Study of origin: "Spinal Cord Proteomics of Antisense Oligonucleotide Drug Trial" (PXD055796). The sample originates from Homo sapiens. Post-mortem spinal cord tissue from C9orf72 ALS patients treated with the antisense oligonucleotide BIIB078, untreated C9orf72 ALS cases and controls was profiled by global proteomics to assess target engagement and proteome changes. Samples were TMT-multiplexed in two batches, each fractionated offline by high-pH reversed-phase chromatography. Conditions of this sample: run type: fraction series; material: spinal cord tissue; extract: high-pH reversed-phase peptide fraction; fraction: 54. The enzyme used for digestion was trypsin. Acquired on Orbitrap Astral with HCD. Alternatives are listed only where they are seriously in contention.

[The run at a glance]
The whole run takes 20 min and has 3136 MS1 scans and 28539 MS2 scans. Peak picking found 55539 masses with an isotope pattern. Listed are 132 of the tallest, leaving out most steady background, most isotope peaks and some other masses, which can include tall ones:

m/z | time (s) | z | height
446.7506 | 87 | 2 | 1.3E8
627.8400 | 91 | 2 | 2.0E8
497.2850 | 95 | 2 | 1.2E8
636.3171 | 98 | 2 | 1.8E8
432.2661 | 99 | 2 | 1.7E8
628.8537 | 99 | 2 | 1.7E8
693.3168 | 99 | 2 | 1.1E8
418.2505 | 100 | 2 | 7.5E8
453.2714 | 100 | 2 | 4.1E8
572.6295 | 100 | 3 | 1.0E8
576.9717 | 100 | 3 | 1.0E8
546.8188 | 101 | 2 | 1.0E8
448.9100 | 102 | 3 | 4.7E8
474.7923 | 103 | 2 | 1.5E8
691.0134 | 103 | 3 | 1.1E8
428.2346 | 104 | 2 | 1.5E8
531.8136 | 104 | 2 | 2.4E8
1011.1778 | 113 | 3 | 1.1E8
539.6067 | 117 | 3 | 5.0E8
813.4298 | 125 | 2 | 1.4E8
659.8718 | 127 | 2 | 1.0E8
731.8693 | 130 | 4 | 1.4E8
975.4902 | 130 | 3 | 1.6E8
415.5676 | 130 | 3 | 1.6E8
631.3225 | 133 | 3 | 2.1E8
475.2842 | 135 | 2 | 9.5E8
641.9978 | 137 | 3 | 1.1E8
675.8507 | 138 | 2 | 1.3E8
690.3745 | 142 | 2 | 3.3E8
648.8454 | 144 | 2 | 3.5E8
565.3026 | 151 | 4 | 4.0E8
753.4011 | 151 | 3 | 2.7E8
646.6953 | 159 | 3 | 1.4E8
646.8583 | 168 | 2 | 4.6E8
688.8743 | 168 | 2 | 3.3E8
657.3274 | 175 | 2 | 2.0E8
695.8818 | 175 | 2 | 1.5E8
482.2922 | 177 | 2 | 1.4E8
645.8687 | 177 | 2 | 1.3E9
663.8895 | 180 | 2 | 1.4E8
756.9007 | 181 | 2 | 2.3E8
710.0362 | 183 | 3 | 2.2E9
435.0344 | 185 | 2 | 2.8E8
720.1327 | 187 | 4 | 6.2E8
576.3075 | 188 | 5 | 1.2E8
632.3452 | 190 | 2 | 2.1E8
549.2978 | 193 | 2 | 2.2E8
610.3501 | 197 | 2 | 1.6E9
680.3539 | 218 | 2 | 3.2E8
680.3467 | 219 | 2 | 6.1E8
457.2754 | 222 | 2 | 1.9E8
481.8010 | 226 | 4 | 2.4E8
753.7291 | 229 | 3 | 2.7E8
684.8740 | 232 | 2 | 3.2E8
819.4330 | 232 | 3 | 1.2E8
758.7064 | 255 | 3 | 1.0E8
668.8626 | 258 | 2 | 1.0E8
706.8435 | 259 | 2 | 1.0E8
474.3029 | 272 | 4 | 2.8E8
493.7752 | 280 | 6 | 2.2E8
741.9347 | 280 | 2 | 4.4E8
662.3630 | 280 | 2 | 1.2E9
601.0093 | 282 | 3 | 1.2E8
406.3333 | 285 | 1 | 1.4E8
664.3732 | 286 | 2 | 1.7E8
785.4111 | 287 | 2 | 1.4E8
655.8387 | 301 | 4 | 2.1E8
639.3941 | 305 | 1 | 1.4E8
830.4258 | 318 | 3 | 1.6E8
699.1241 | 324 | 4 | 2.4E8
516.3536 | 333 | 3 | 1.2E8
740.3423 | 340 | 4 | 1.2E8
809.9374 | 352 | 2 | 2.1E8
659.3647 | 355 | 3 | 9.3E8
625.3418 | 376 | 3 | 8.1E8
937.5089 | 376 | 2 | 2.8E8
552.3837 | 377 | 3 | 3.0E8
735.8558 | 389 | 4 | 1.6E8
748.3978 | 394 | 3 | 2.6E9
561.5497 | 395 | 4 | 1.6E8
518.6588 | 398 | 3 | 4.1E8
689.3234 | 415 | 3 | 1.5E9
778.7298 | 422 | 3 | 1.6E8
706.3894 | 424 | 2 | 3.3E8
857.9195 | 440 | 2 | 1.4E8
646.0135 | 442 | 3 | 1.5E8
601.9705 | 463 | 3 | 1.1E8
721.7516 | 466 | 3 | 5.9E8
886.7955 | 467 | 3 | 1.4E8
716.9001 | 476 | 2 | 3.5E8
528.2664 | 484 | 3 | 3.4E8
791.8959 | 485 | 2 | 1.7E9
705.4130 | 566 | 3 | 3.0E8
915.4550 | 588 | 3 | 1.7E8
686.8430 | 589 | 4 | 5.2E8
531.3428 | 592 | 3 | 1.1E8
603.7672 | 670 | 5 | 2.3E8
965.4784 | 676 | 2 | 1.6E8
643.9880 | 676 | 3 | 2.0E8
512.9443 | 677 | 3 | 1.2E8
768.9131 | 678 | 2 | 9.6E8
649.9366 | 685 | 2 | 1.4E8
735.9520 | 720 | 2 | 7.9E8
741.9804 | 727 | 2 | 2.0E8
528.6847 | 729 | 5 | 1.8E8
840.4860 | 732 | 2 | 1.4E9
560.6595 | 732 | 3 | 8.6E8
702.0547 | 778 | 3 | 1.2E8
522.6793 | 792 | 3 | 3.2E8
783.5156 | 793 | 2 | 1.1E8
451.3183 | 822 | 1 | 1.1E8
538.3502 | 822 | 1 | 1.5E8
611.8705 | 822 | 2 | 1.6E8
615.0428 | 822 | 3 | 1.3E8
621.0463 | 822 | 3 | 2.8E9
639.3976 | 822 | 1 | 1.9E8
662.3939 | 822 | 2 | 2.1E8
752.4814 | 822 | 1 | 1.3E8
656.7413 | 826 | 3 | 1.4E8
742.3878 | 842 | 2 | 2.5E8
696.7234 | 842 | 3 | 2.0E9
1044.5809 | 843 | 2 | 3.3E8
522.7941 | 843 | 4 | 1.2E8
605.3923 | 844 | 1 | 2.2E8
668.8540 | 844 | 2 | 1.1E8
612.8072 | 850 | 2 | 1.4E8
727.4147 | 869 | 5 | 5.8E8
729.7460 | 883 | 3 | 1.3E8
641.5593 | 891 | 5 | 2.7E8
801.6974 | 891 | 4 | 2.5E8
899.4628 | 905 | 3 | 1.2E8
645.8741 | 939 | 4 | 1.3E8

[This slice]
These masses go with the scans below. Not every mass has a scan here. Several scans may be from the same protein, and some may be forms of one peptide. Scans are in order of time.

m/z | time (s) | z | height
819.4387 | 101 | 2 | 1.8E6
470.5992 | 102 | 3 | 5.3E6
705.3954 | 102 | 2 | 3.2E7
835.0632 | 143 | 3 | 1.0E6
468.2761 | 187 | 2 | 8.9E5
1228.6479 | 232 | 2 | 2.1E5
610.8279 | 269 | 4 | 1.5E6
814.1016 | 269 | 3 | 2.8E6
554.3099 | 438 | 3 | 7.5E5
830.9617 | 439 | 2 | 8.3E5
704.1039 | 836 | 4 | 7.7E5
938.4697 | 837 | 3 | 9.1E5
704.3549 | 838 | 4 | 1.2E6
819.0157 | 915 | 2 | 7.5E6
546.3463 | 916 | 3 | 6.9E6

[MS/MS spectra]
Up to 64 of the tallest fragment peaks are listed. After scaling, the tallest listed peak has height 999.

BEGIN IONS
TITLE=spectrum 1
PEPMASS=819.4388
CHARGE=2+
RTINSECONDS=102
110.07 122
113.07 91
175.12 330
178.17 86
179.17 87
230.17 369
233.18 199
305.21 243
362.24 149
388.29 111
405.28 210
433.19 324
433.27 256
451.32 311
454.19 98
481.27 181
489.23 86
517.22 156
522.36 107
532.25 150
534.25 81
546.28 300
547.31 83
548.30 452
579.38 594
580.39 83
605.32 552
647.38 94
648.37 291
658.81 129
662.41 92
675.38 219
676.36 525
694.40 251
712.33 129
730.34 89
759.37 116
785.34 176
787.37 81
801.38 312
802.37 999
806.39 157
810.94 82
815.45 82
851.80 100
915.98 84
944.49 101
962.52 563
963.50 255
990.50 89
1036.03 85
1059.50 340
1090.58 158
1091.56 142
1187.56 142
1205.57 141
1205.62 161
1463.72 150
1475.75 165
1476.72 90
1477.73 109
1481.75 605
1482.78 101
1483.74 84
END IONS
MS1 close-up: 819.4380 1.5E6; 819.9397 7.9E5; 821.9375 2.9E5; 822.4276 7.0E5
Fragment ions: y_1 +K(tmtpro) = 451.32; y_2 +A = 522.36; y_3 +G = 579.38; y_4 +D = 694.40; y_7 +PGN = 962.52; y_9 +GA = 1090.58; y_10 +N(deam) = 1205.62; b_1 +(tmtpro)-G = 362.24; b_2 +A = 433.27; b_3 +N(deam) = 548.30; b_4 +G = 605.32; b_5 +A = 676.36; b_9 = 1059.50; b_11 +GA = 1187.56; a_2 = 405.28; a_5 = 648.37; precursor-NH3 2+ = 810.94; intact tag = 305.21
Ranked matches:
- (tmtpro)-GAN(deam)GAPGNDGAK(tmtpro)	very high
Source protein: Collagen alpha-1(I) chain (COL1A1, P02452)

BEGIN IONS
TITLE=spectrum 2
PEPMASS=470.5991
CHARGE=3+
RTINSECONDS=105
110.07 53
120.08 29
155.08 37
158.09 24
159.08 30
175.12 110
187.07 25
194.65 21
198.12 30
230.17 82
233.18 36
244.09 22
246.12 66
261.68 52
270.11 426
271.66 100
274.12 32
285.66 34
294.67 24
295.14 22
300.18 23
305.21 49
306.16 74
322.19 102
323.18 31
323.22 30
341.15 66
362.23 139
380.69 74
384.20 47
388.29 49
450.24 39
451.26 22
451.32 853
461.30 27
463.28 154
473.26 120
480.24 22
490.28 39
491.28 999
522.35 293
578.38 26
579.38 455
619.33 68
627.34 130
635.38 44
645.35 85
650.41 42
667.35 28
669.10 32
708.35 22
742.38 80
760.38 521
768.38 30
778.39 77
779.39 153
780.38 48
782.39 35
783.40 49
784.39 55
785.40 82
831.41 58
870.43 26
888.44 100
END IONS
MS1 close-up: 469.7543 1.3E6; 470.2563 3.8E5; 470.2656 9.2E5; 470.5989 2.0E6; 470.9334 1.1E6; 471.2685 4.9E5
Fragment ions: y_1 +K(tmtpro) = 451.32; y_2 +A = 522.35; y_2 2+ = 261.68; y_3 +G = 579.38; y_4 +A = 650.41; b_1 +(tmtpro)-G = 362.23; b_2 +E = 491.28; b_4 +PG = 645.35; b_5 +D = 760.38; b_6 +A = 831.41; b_7 +G = 888.44; y_7-H2O 2+ = 451.26; b_2-H2O = 473.26; b_4-H2O = 627.34; b_7-H2O = 870.43; a_2 = 463.28; internal PG = 155.08; internal DA-CO = 159.08; internal DA = 187.07; internal GDA = 244.09; internal PGD = 270.11; internal PGDA = 341.15; intact tag = 305.21
Ranked matches:
- (tmtpro)-GEPGDAGAK(tmtpro)	very high
Source protein: Collagen alpha-1(I) chain (COL1A1, P02452)

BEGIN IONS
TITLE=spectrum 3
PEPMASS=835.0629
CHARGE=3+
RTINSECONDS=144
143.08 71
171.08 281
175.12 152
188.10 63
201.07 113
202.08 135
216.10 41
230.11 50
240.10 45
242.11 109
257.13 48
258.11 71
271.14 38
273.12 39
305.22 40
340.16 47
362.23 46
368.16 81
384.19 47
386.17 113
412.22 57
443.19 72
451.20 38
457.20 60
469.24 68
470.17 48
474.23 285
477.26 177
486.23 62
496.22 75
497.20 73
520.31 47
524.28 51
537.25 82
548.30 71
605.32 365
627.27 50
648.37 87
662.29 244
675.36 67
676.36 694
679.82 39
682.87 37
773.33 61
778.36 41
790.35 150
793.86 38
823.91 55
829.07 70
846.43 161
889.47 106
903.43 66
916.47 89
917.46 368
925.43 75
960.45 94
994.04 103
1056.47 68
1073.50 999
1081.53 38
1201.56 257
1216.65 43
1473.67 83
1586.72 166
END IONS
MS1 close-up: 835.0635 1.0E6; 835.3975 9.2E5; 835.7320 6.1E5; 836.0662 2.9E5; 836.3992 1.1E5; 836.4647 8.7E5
Fragment ions: y_1 +R = 175.12; y_4 +P(ox)GE = 474.23; y_6 +GM = 662.29; y_7 +Q = 790.35; y_8 +L = 903.43; y_9 +G = 960.45; y_10 +P(ox) = 1073.50; y_10 2+ = 537.25; y_12 +GA = 1201.56; y_15 +GSQ = 1473.67; y_16 +P(ox) = 1586.72; y_16 2+ = 793.86; b_1 +(tmtpro)-G = 362.23; b_2 +D = 477.26; b_3 +A = 548.30; b_4 +G = 605.32; b_5 +A = 676.36; b_7 +P(ox)G = 846.43; b_8 +A = 917.46; y_4-NH3 = 457.20; y_7-NH3 = 773.33; y_10-NH3 = 1056.47; a_3 = 520.31; a_8 = 889.47; precursor-H2O 3+ = 829.07; internal P(ox)G-CO = 143.08; internal P(ox)G = 171.08; internal SQ-CO = 188.10; internal SQ = 216.10; internal P(ox)GS-H2O = 240.10; internal GAP(ox) = 242.11; internal QGA = 257.13; internal P(ox)GS = 258.11; internal GSQ = 273.12; internal P(ox)GSQ = 386.17; internal P(ox)GLQ = 412.22; internal P(ox)GLQG = 469.24
Ranked matches:
- (tmtpro)-GDAGAP(ox)GAP(ox)GSQGAP(ox)GLQGMP(ox)GER	moderate
Source protein: Collagen alpha-1(I) chain (COL1A1, P02452), if the peptide is right

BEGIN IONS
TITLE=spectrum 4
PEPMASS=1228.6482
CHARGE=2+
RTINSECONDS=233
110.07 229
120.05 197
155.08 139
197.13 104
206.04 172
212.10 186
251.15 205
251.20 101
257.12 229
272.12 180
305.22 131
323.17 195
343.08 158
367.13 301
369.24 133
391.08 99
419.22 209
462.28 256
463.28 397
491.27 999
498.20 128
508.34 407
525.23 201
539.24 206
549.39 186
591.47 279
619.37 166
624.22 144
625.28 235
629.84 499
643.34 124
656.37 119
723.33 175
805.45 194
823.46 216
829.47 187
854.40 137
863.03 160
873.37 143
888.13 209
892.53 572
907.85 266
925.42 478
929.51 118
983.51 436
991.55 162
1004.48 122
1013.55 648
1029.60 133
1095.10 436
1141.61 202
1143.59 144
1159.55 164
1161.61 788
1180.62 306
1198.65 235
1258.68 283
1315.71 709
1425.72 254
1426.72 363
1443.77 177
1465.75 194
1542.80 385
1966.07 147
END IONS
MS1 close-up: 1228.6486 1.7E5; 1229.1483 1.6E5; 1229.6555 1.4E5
Fragment ions: y_2 +GK(tmtpro) = 508.34; y_5 +GEE = 823.46; y_7 +PA = 991.55; y_9 +P(ox)G = 1161.61; y_10 +P = 1258.68; y_10 2+ = 629.84; y_11 +G = 1315.71; y_13 +VQ = 1542.80; y_18 2+ = 983.51; b_2 +(tmtpro)-GE = 491.27; b_8 = 1013.55; b_9 +Q = 1141.61; b_10 +G = 1198.65; b_13 +PP(ox)G = 1465.75; y_3-H2O = 619.37; y_5-H2O = 805.45; y_9-H2O = 1143.59; y_12-H2O = 1425.72; y_12-NH3 = 1426.72; b_4-H2O = 643.34; b_10-H2O = 1180.62; a_2 = 463.28; internal PV = 197.13
Ranked matches:
- (tmtpro)-GEP(ox)GPVGVQGPP(ox)GPAGEEGK(tmtpro)	very low
Source protein: Collagen alpha-1(I) chain (COL1A1, P02452), if the peptide is right

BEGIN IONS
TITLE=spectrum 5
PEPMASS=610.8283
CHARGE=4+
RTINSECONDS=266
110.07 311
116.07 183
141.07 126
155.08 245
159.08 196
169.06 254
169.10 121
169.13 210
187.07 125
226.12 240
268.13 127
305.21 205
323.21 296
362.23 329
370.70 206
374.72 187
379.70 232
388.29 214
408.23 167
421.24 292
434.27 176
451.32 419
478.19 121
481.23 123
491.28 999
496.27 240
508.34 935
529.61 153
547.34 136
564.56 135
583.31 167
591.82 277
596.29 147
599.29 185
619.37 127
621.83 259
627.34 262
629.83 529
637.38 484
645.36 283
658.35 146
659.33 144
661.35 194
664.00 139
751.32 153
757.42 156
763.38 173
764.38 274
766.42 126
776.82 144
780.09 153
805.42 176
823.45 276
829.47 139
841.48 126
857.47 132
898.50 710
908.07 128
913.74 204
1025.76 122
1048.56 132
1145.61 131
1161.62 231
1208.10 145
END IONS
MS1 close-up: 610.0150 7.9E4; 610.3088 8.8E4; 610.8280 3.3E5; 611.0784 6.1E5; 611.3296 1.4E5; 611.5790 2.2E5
Fragment ions: y_1 +K(tmtpro) = 451.32; y_2 +G = 508.34; y_3 +E = 637.38; y_4 +E = 766.42; y_5 +G = 823.45; y_7 2+ +PA = 496.27; y_8 +G = 1048.56; y_9 +P(ox) = 1161.62; y_10 2+ +P = 629.83; y_11 2+ +G = 658.35; b_1 +(tmtpro)-G = 362.23; b_2 +E = 491.28; b_4 +PG = 645.36; b_6 +PV = 841.48; b_7 +G = 898.50; y_3-H2O = 619.37; y_4-H2O 2+ = 374.72; y_5-H2O = 805.42; y_13-NH3 2+ = 763.38; b_4-H2O = 627.34; internal PG = 155.08; internal GE-CO = 159.08; internal GE-H2O = 169.06; internal PA = 169.10; internal GE = 187.07; internal GPA = 226.12; internal GPP(ox) = 268.13; internal PGPVG = 408.23; intact tag = 305.21
Ranked matches:
- (tmtpro)-GEPGPVGVQGPP(ox)GPAGEEGK(tmtpro)	moderate
- (tmtpro)-GEPGPVGVQGP(ox)PGPAGEEGK(tmtpro)	very low
Positional isomers that this scan does not fully resolve.
Source protein: Collagen alpha-1(I) chain (COL1A1, P02452), if the peptide is right

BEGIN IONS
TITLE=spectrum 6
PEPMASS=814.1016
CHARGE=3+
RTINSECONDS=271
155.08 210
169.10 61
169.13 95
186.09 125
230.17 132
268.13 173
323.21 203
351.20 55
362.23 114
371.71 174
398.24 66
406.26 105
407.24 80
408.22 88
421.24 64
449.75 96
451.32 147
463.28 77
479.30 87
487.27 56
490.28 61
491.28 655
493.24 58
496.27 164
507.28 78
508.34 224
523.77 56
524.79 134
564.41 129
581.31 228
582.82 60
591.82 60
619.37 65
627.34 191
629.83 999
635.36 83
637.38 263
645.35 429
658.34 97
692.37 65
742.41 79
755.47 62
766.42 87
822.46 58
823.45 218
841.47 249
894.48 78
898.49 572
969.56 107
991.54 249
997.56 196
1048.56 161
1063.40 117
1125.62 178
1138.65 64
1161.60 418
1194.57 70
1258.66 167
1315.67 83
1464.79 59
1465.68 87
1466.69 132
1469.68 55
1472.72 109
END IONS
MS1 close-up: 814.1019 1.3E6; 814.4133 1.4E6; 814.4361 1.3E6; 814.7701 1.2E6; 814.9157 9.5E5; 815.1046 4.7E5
Fragment ions: y_1 +K(tmtpro) = 451.32; y_2 +G = 508.34; y_3 +E = 637.38; y_4 +E = 766.42; y_5 +G = 823.45; y_6 +A = 894.48; y_7 +P = 991.54; y_7 2+ = 496.27; y_8 +G = 1048.56; y_8 2+ = 524.79; y_9 +P(ox) = 1161.60; y_9 2+ = 581.31; y_10 +P = 1258.66; y_10 2+ = 629.83; y_11 +G = 1315.67; y_11 2+ = 658.34; b_1 +(tmtpro)-G = 362.23; b_2 +E = 491.28; b_4 +PG = 645.35; b_5 +P = 742.41; b_6 +V = 841.47; b_7 +G = 898.49; b_8 +V = 997.56; b_9 +Q = 1125.62; y_3-H2O = 619.37; y_7-H2O 2+ = 487.27; b_4-H2O = 627.34; a_2 = 463.28; a_8 = 969.56; internal PG = 155.08; internal PA = 169.10; internal QG = 186.09; internal GPP(ox) = 268.13; internal PGPV = 351.20; internal PGPVG = 408.22; internal PP(ox)GPAG = 493.24
Ranked matches:
- (tmtpro)-GEPGPVGVQGPP(ox)GPAGEEGK(tmtpro)	high
Source protein: Collagen alpha-1(I) chain (COL1A1, P02452)

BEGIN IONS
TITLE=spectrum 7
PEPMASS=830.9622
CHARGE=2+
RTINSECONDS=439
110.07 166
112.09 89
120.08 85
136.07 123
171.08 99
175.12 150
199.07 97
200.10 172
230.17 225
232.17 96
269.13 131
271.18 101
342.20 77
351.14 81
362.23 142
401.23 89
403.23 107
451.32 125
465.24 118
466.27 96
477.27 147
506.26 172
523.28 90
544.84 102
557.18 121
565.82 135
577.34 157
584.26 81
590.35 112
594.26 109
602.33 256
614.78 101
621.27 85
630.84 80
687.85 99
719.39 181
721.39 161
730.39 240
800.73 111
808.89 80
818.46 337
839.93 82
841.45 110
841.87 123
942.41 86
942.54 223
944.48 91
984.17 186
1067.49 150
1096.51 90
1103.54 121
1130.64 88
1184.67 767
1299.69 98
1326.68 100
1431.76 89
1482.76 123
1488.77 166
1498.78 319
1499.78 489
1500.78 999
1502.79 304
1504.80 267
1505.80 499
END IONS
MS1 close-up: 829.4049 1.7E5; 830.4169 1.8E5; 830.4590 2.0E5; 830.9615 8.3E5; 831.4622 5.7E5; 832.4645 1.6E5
Fragment ions: y_1 +R = 175.12; y_3 +VE = 403.23; y_5 +AQ = 602.33; y_6 +Q = 730.39; y_8 +VL = 942.54; y_10 +LE = 1184.67; y_11 +D = 1299.69; b_1 +(tmtpro)-G = 362.23; b_2 +D = 477.27; b_3 +L = 590.35; b_4 +E = 719.39; b_5 +V = 818.46; b_8 +LQA = 1130.64; internal LEV = 342.20; imm(R-NH3) = 112.09
Ranked matches:
- (tmtpro)-GDLEVLQAQVER	very high
Source protein: Transient receptor potential cation channel subfamily M member 4 (TRPM4, Q8TD43)

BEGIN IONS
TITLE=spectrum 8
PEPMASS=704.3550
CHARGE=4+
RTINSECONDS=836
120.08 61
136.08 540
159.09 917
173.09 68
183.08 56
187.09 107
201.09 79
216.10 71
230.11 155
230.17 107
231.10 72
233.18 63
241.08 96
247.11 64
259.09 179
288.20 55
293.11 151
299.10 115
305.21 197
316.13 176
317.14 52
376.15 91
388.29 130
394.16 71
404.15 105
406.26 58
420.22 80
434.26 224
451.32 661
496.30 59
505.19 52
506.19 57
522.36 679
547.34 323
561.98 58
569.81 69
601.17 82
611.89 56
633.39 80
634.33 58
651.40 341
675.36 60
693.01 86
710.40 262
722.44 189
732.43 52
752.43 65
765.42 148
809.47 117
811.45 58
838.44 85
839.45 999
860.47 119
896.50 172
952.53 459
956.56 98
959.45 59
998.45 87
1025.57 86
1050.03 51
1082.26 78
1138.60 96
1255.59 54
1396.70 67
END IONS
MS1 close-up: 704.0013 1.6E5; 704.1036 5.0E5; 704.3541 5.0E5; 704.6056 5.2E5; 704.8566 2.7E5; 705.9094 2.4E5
Fragment ions: y_1 +K(tmtpro) = 451.32; y_2 +A = 522.36; y_3 +E = 651.40; y_4 +A = 722.44; y_5 +S = 809.47; y_6 +S = 896.50; b_1 +(tmtpro)-E = 434.26; b_2 +L = 547.34; b_3 +Y = 710.40; b_4 +E = 839.45; b_5 +L = 952.53; b_6 +W = 1138.60; b_8 +EE = 1396.70; y_3-H2O = 633.39; a_1 = 406.26; a_4 = 811.45; internal AE-CO = 173.09; internal AE-H2O = 183.08; internal AE = 201.09; internal QS = 216.10; internal TQ = 230.11; internal ET = 231.10; internal EE-H2O = 241.08; internal EE = 259.09; internal YE = 293.11; internal WE = 316.13; internal TQS = 317.14; internal YET-H2O = 376.15; internal YET = 394.16; imm(Y) = 136.08; imm(W) = 159.09; intact tag = 305.21
Ranked matches:
- (tmtpro)-ELYELWEEYETQSSAEAK(tmtpro) via the M+1 peak	very high
Source protein: 5'-deoxynucleotidase HDDC2 (HDDC2, Q7Z4H3)

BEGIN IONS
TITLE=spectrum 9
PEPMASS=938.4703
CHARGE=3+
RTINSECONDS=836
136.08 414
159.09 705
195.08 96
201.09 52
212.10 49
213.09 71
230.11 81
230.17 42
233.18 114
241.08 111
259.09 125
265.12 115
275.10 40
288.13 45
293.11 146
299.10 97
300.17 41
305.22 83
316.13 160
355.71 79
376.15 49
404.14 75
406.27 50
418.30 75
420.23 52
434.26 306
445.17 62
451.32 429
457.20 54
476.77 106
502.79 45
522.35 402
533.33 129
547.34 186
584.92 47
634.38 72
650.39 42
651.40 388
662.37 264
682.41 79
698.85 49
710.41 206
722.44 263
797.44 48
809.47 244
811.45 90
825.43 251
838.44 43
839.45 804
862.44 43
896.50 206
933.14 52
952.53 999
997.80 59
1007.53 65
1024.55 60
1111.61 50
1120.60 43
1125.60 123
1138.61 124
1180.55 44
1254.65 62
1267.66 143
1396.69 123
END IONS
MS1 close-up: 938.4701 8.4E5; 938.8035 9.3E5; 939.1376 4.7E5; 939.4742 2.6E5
Fragment ions: y_1 +K(tmtpro) = 451.32; y_2 +A = 522.35; y_3 +E = 651.40; y_4 +A = 722.44; y_5 +S = 809.47; y_6 +S = 896.50; y_7 +Q = 1024.55; y_8 +T = 1125.60; y_9 +E = 1254.65; b_1 +(tmtpro)-E = 434.26; b_2 +L = 547.34; b_3 +Y = 710.41; b_4 +E = 839.45; b_5 +L = 952.53; b_6 +W = 1138.61; b_7 +E = 1267.66; b_8 +E = 1396.69; y_3-NH3 = 634.38; y_7-NH3 = 1007.53; b_6-H2O = 1120.60; a_1 = 406.27; a_3 = 682.41; a_4 = 811.45; internal AE = 201.09; internal TQ-H2O = 212.10; internal TQ = 230.11; internal EE-H2O = 241.08; internal EE = 259.09; internal YE-H2O = 275.10; internal YE = 293.11; internal LW = 300.17; internal WE = 316.13; internal WEE = 445.17; imm(Y) = 136.08; imm(W) = 159.09; intact tag = 305.22
Ranked matches:
- (tmtpro)-ELYELWEEYETQSSAEAK(tmtpro)	very high
Source protein: 5'-deoxynucleotidase HDDC2 (HDDC2, Q7Z4H3)

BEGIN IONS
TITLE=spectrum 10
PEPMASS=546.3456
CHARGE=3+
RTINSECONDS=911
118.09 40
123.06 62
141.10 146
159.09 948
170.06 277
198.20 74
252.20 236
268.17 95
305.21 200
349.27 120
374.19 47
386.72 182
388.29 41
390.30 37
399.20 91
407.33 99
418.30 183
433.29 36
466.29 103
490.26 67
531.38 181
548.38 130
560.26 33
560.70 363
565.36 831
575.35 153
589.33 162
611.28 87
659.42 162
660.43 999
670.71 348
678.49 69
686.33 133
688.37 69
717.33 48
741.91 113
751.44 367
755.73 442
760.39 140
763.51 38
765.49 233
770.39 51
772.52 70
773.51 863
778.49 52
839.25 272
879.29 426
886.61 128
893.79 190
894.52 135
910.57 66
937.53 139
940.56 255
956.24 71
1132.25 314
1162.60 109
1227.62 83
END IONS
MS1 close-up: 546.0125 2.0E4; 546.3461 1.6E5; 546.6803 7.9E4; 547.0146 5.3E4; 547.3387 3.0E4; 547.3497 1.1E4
Fragment ions: y_2 +NK(tmtpro) = 565.36; y_3 +W = 751.44; b_1 +(tmtpro)-L = 418.30; b_2 +L = 531.38; b_3 +E = 660.43; b_4 +L = 773.51; a_1 = 390.30; imm(W) = 159.09; intact tag = 305.21
Ranked matches:
- (tmtpro)-LLELLWNK(tmtpro)	very high
Source protein: COP9 signalosome complex subunit 5 (COPS5, Q92905)

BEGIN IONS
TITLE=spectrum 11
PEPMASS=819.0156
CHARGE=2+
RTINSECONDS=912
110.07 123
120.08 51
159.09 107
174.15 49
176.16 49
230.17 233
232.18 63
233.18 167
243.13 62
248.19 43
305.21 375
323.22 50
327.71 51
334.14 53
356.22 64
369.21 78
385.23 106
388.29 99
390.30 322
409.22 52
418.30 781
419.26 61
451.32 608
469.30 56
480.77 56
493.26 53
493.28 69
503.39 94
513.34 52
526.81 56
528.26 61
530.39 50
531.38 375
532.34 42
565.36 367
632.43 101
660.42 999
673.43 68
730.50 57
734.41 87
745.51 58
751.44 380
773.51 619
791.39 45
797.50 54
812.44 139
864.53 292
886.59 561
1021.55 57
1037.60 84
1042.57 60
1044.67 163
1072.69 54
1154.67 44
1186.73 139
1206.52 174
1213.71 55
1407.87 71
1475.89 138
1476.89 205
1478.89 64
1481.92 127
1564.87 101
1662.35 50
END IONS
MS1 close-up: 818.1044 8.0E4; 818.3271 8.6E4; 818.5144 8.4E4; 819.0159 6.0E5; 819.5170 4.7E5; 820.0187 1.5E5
Same neutral mass as scan 10, at another charge and at about the same time. The peaks in common include that scan's b_1, b_2, b_3, b_4, y_2 and y_3.
Fragment ions: y_1 +K(tmtpro) = 451.32; y_2 +N = 565.36; y_3 +W = 751.44; y_4 +L = 864.53; b_1 +(tmtpro)-L = 418.30; b_2 +L = 531.38; b_3 +E = 660.42; b_4 +L = 773.51; b_5 +L = 886.59; b_6 +W = 1072.69; b_7 +N = 1186.73; y_3-NH3 = 734.41; a_1 = 390.30; a_2 = 503.39; a_3 = 632.43; a_6 = 1044.67; internal LE = 243.13; internal LEL = 356.22; internal LELL = 469.30; imm(W) = 159.09; intact tag = 305.21
Ranked matches:
- (tmtpro)-LLELLWNK(tmtpro)	very high
Source protein: COP9 signalosome complex subunit 5 (COPS5, Q92905)

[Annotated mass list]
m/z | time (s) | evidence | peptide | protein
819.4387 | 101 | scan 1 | (tmtpro)-GAN(deam)GAPGNDGAK(tmtpro) | COL1A1
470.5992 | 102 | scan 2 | (tmtpro)-GEPGDAGAK(tmtpro) | COL1A1
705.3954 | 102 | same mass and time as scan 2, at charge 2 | (tmtpro)-GEPGDAGAK(tmtpro) | COL1A1
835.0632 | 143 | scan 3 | (tmtpro)-GDAGAP(ox)GAP(ox)GSQGAP(ox)GLQGMP(ox)GER (uncertain) | COL1A1, if the peptide is right
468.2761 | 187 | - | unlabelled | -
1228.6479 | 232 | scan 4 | (tmtpro)-GEP(ox)GPVGVQGPP(ox)GPAGEEGK(tmtpro) (only a guess) | COL1A1, if the peptide is right
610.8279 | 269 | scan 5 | (tmtpro)-GEPGPVGVQGPP(ox)GPAGEEGK(tmtpro) (uncertain) | COL1A1, if the peptide is right
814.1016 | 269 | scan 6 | (tmtpro)-GEPGPVGVQGPP(ox)GPAGEEGK(tmtpro) | COL1A1
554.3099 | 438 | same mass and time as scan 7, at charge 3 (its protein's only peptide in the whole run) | (tmtpro)-GDLEVLQAQVER | TRPM4 (rests on one peptide)
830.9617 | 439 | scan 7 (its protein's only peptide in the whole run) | (tmtpro)-GDLEVLQAQVER | TRPM4 (rests on one peptide)
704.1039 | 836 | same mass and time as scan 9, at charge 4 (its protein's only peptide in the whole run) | (tmtpro)-ELYELWEEYETQSSAEAK(tmtpro) | HDDC2 (rests on one peptide)
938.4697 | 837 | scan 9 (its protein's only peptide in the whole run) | (tmtpro)-ELYELWEEYETQSSAEAK(tmtpro) | HDDC2 (rests on one peptide)
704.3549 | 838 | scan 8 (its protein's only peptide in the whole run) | (tmtpro)-ELYELWEEYETQSSAEAK(tmtpro) via the M+1 peak | HDDC2 (rests on one peptide)
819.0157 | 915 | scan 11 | (tmtpro)-LLELLWNK(tmtpro) | COPS5
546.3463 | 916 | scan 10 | (tmtpro)-LLELLWNK(tmtpro) | COPS5

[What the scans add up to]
- Scans 1, 2 and 6: 3 peptides of Collagen alpha-1(I) chain (COL1A1, P02452). These scans cover residues 449-468, 698-709 and 827-835 of its 1464 residues. Scans 3, 4 and 5 may belong here too.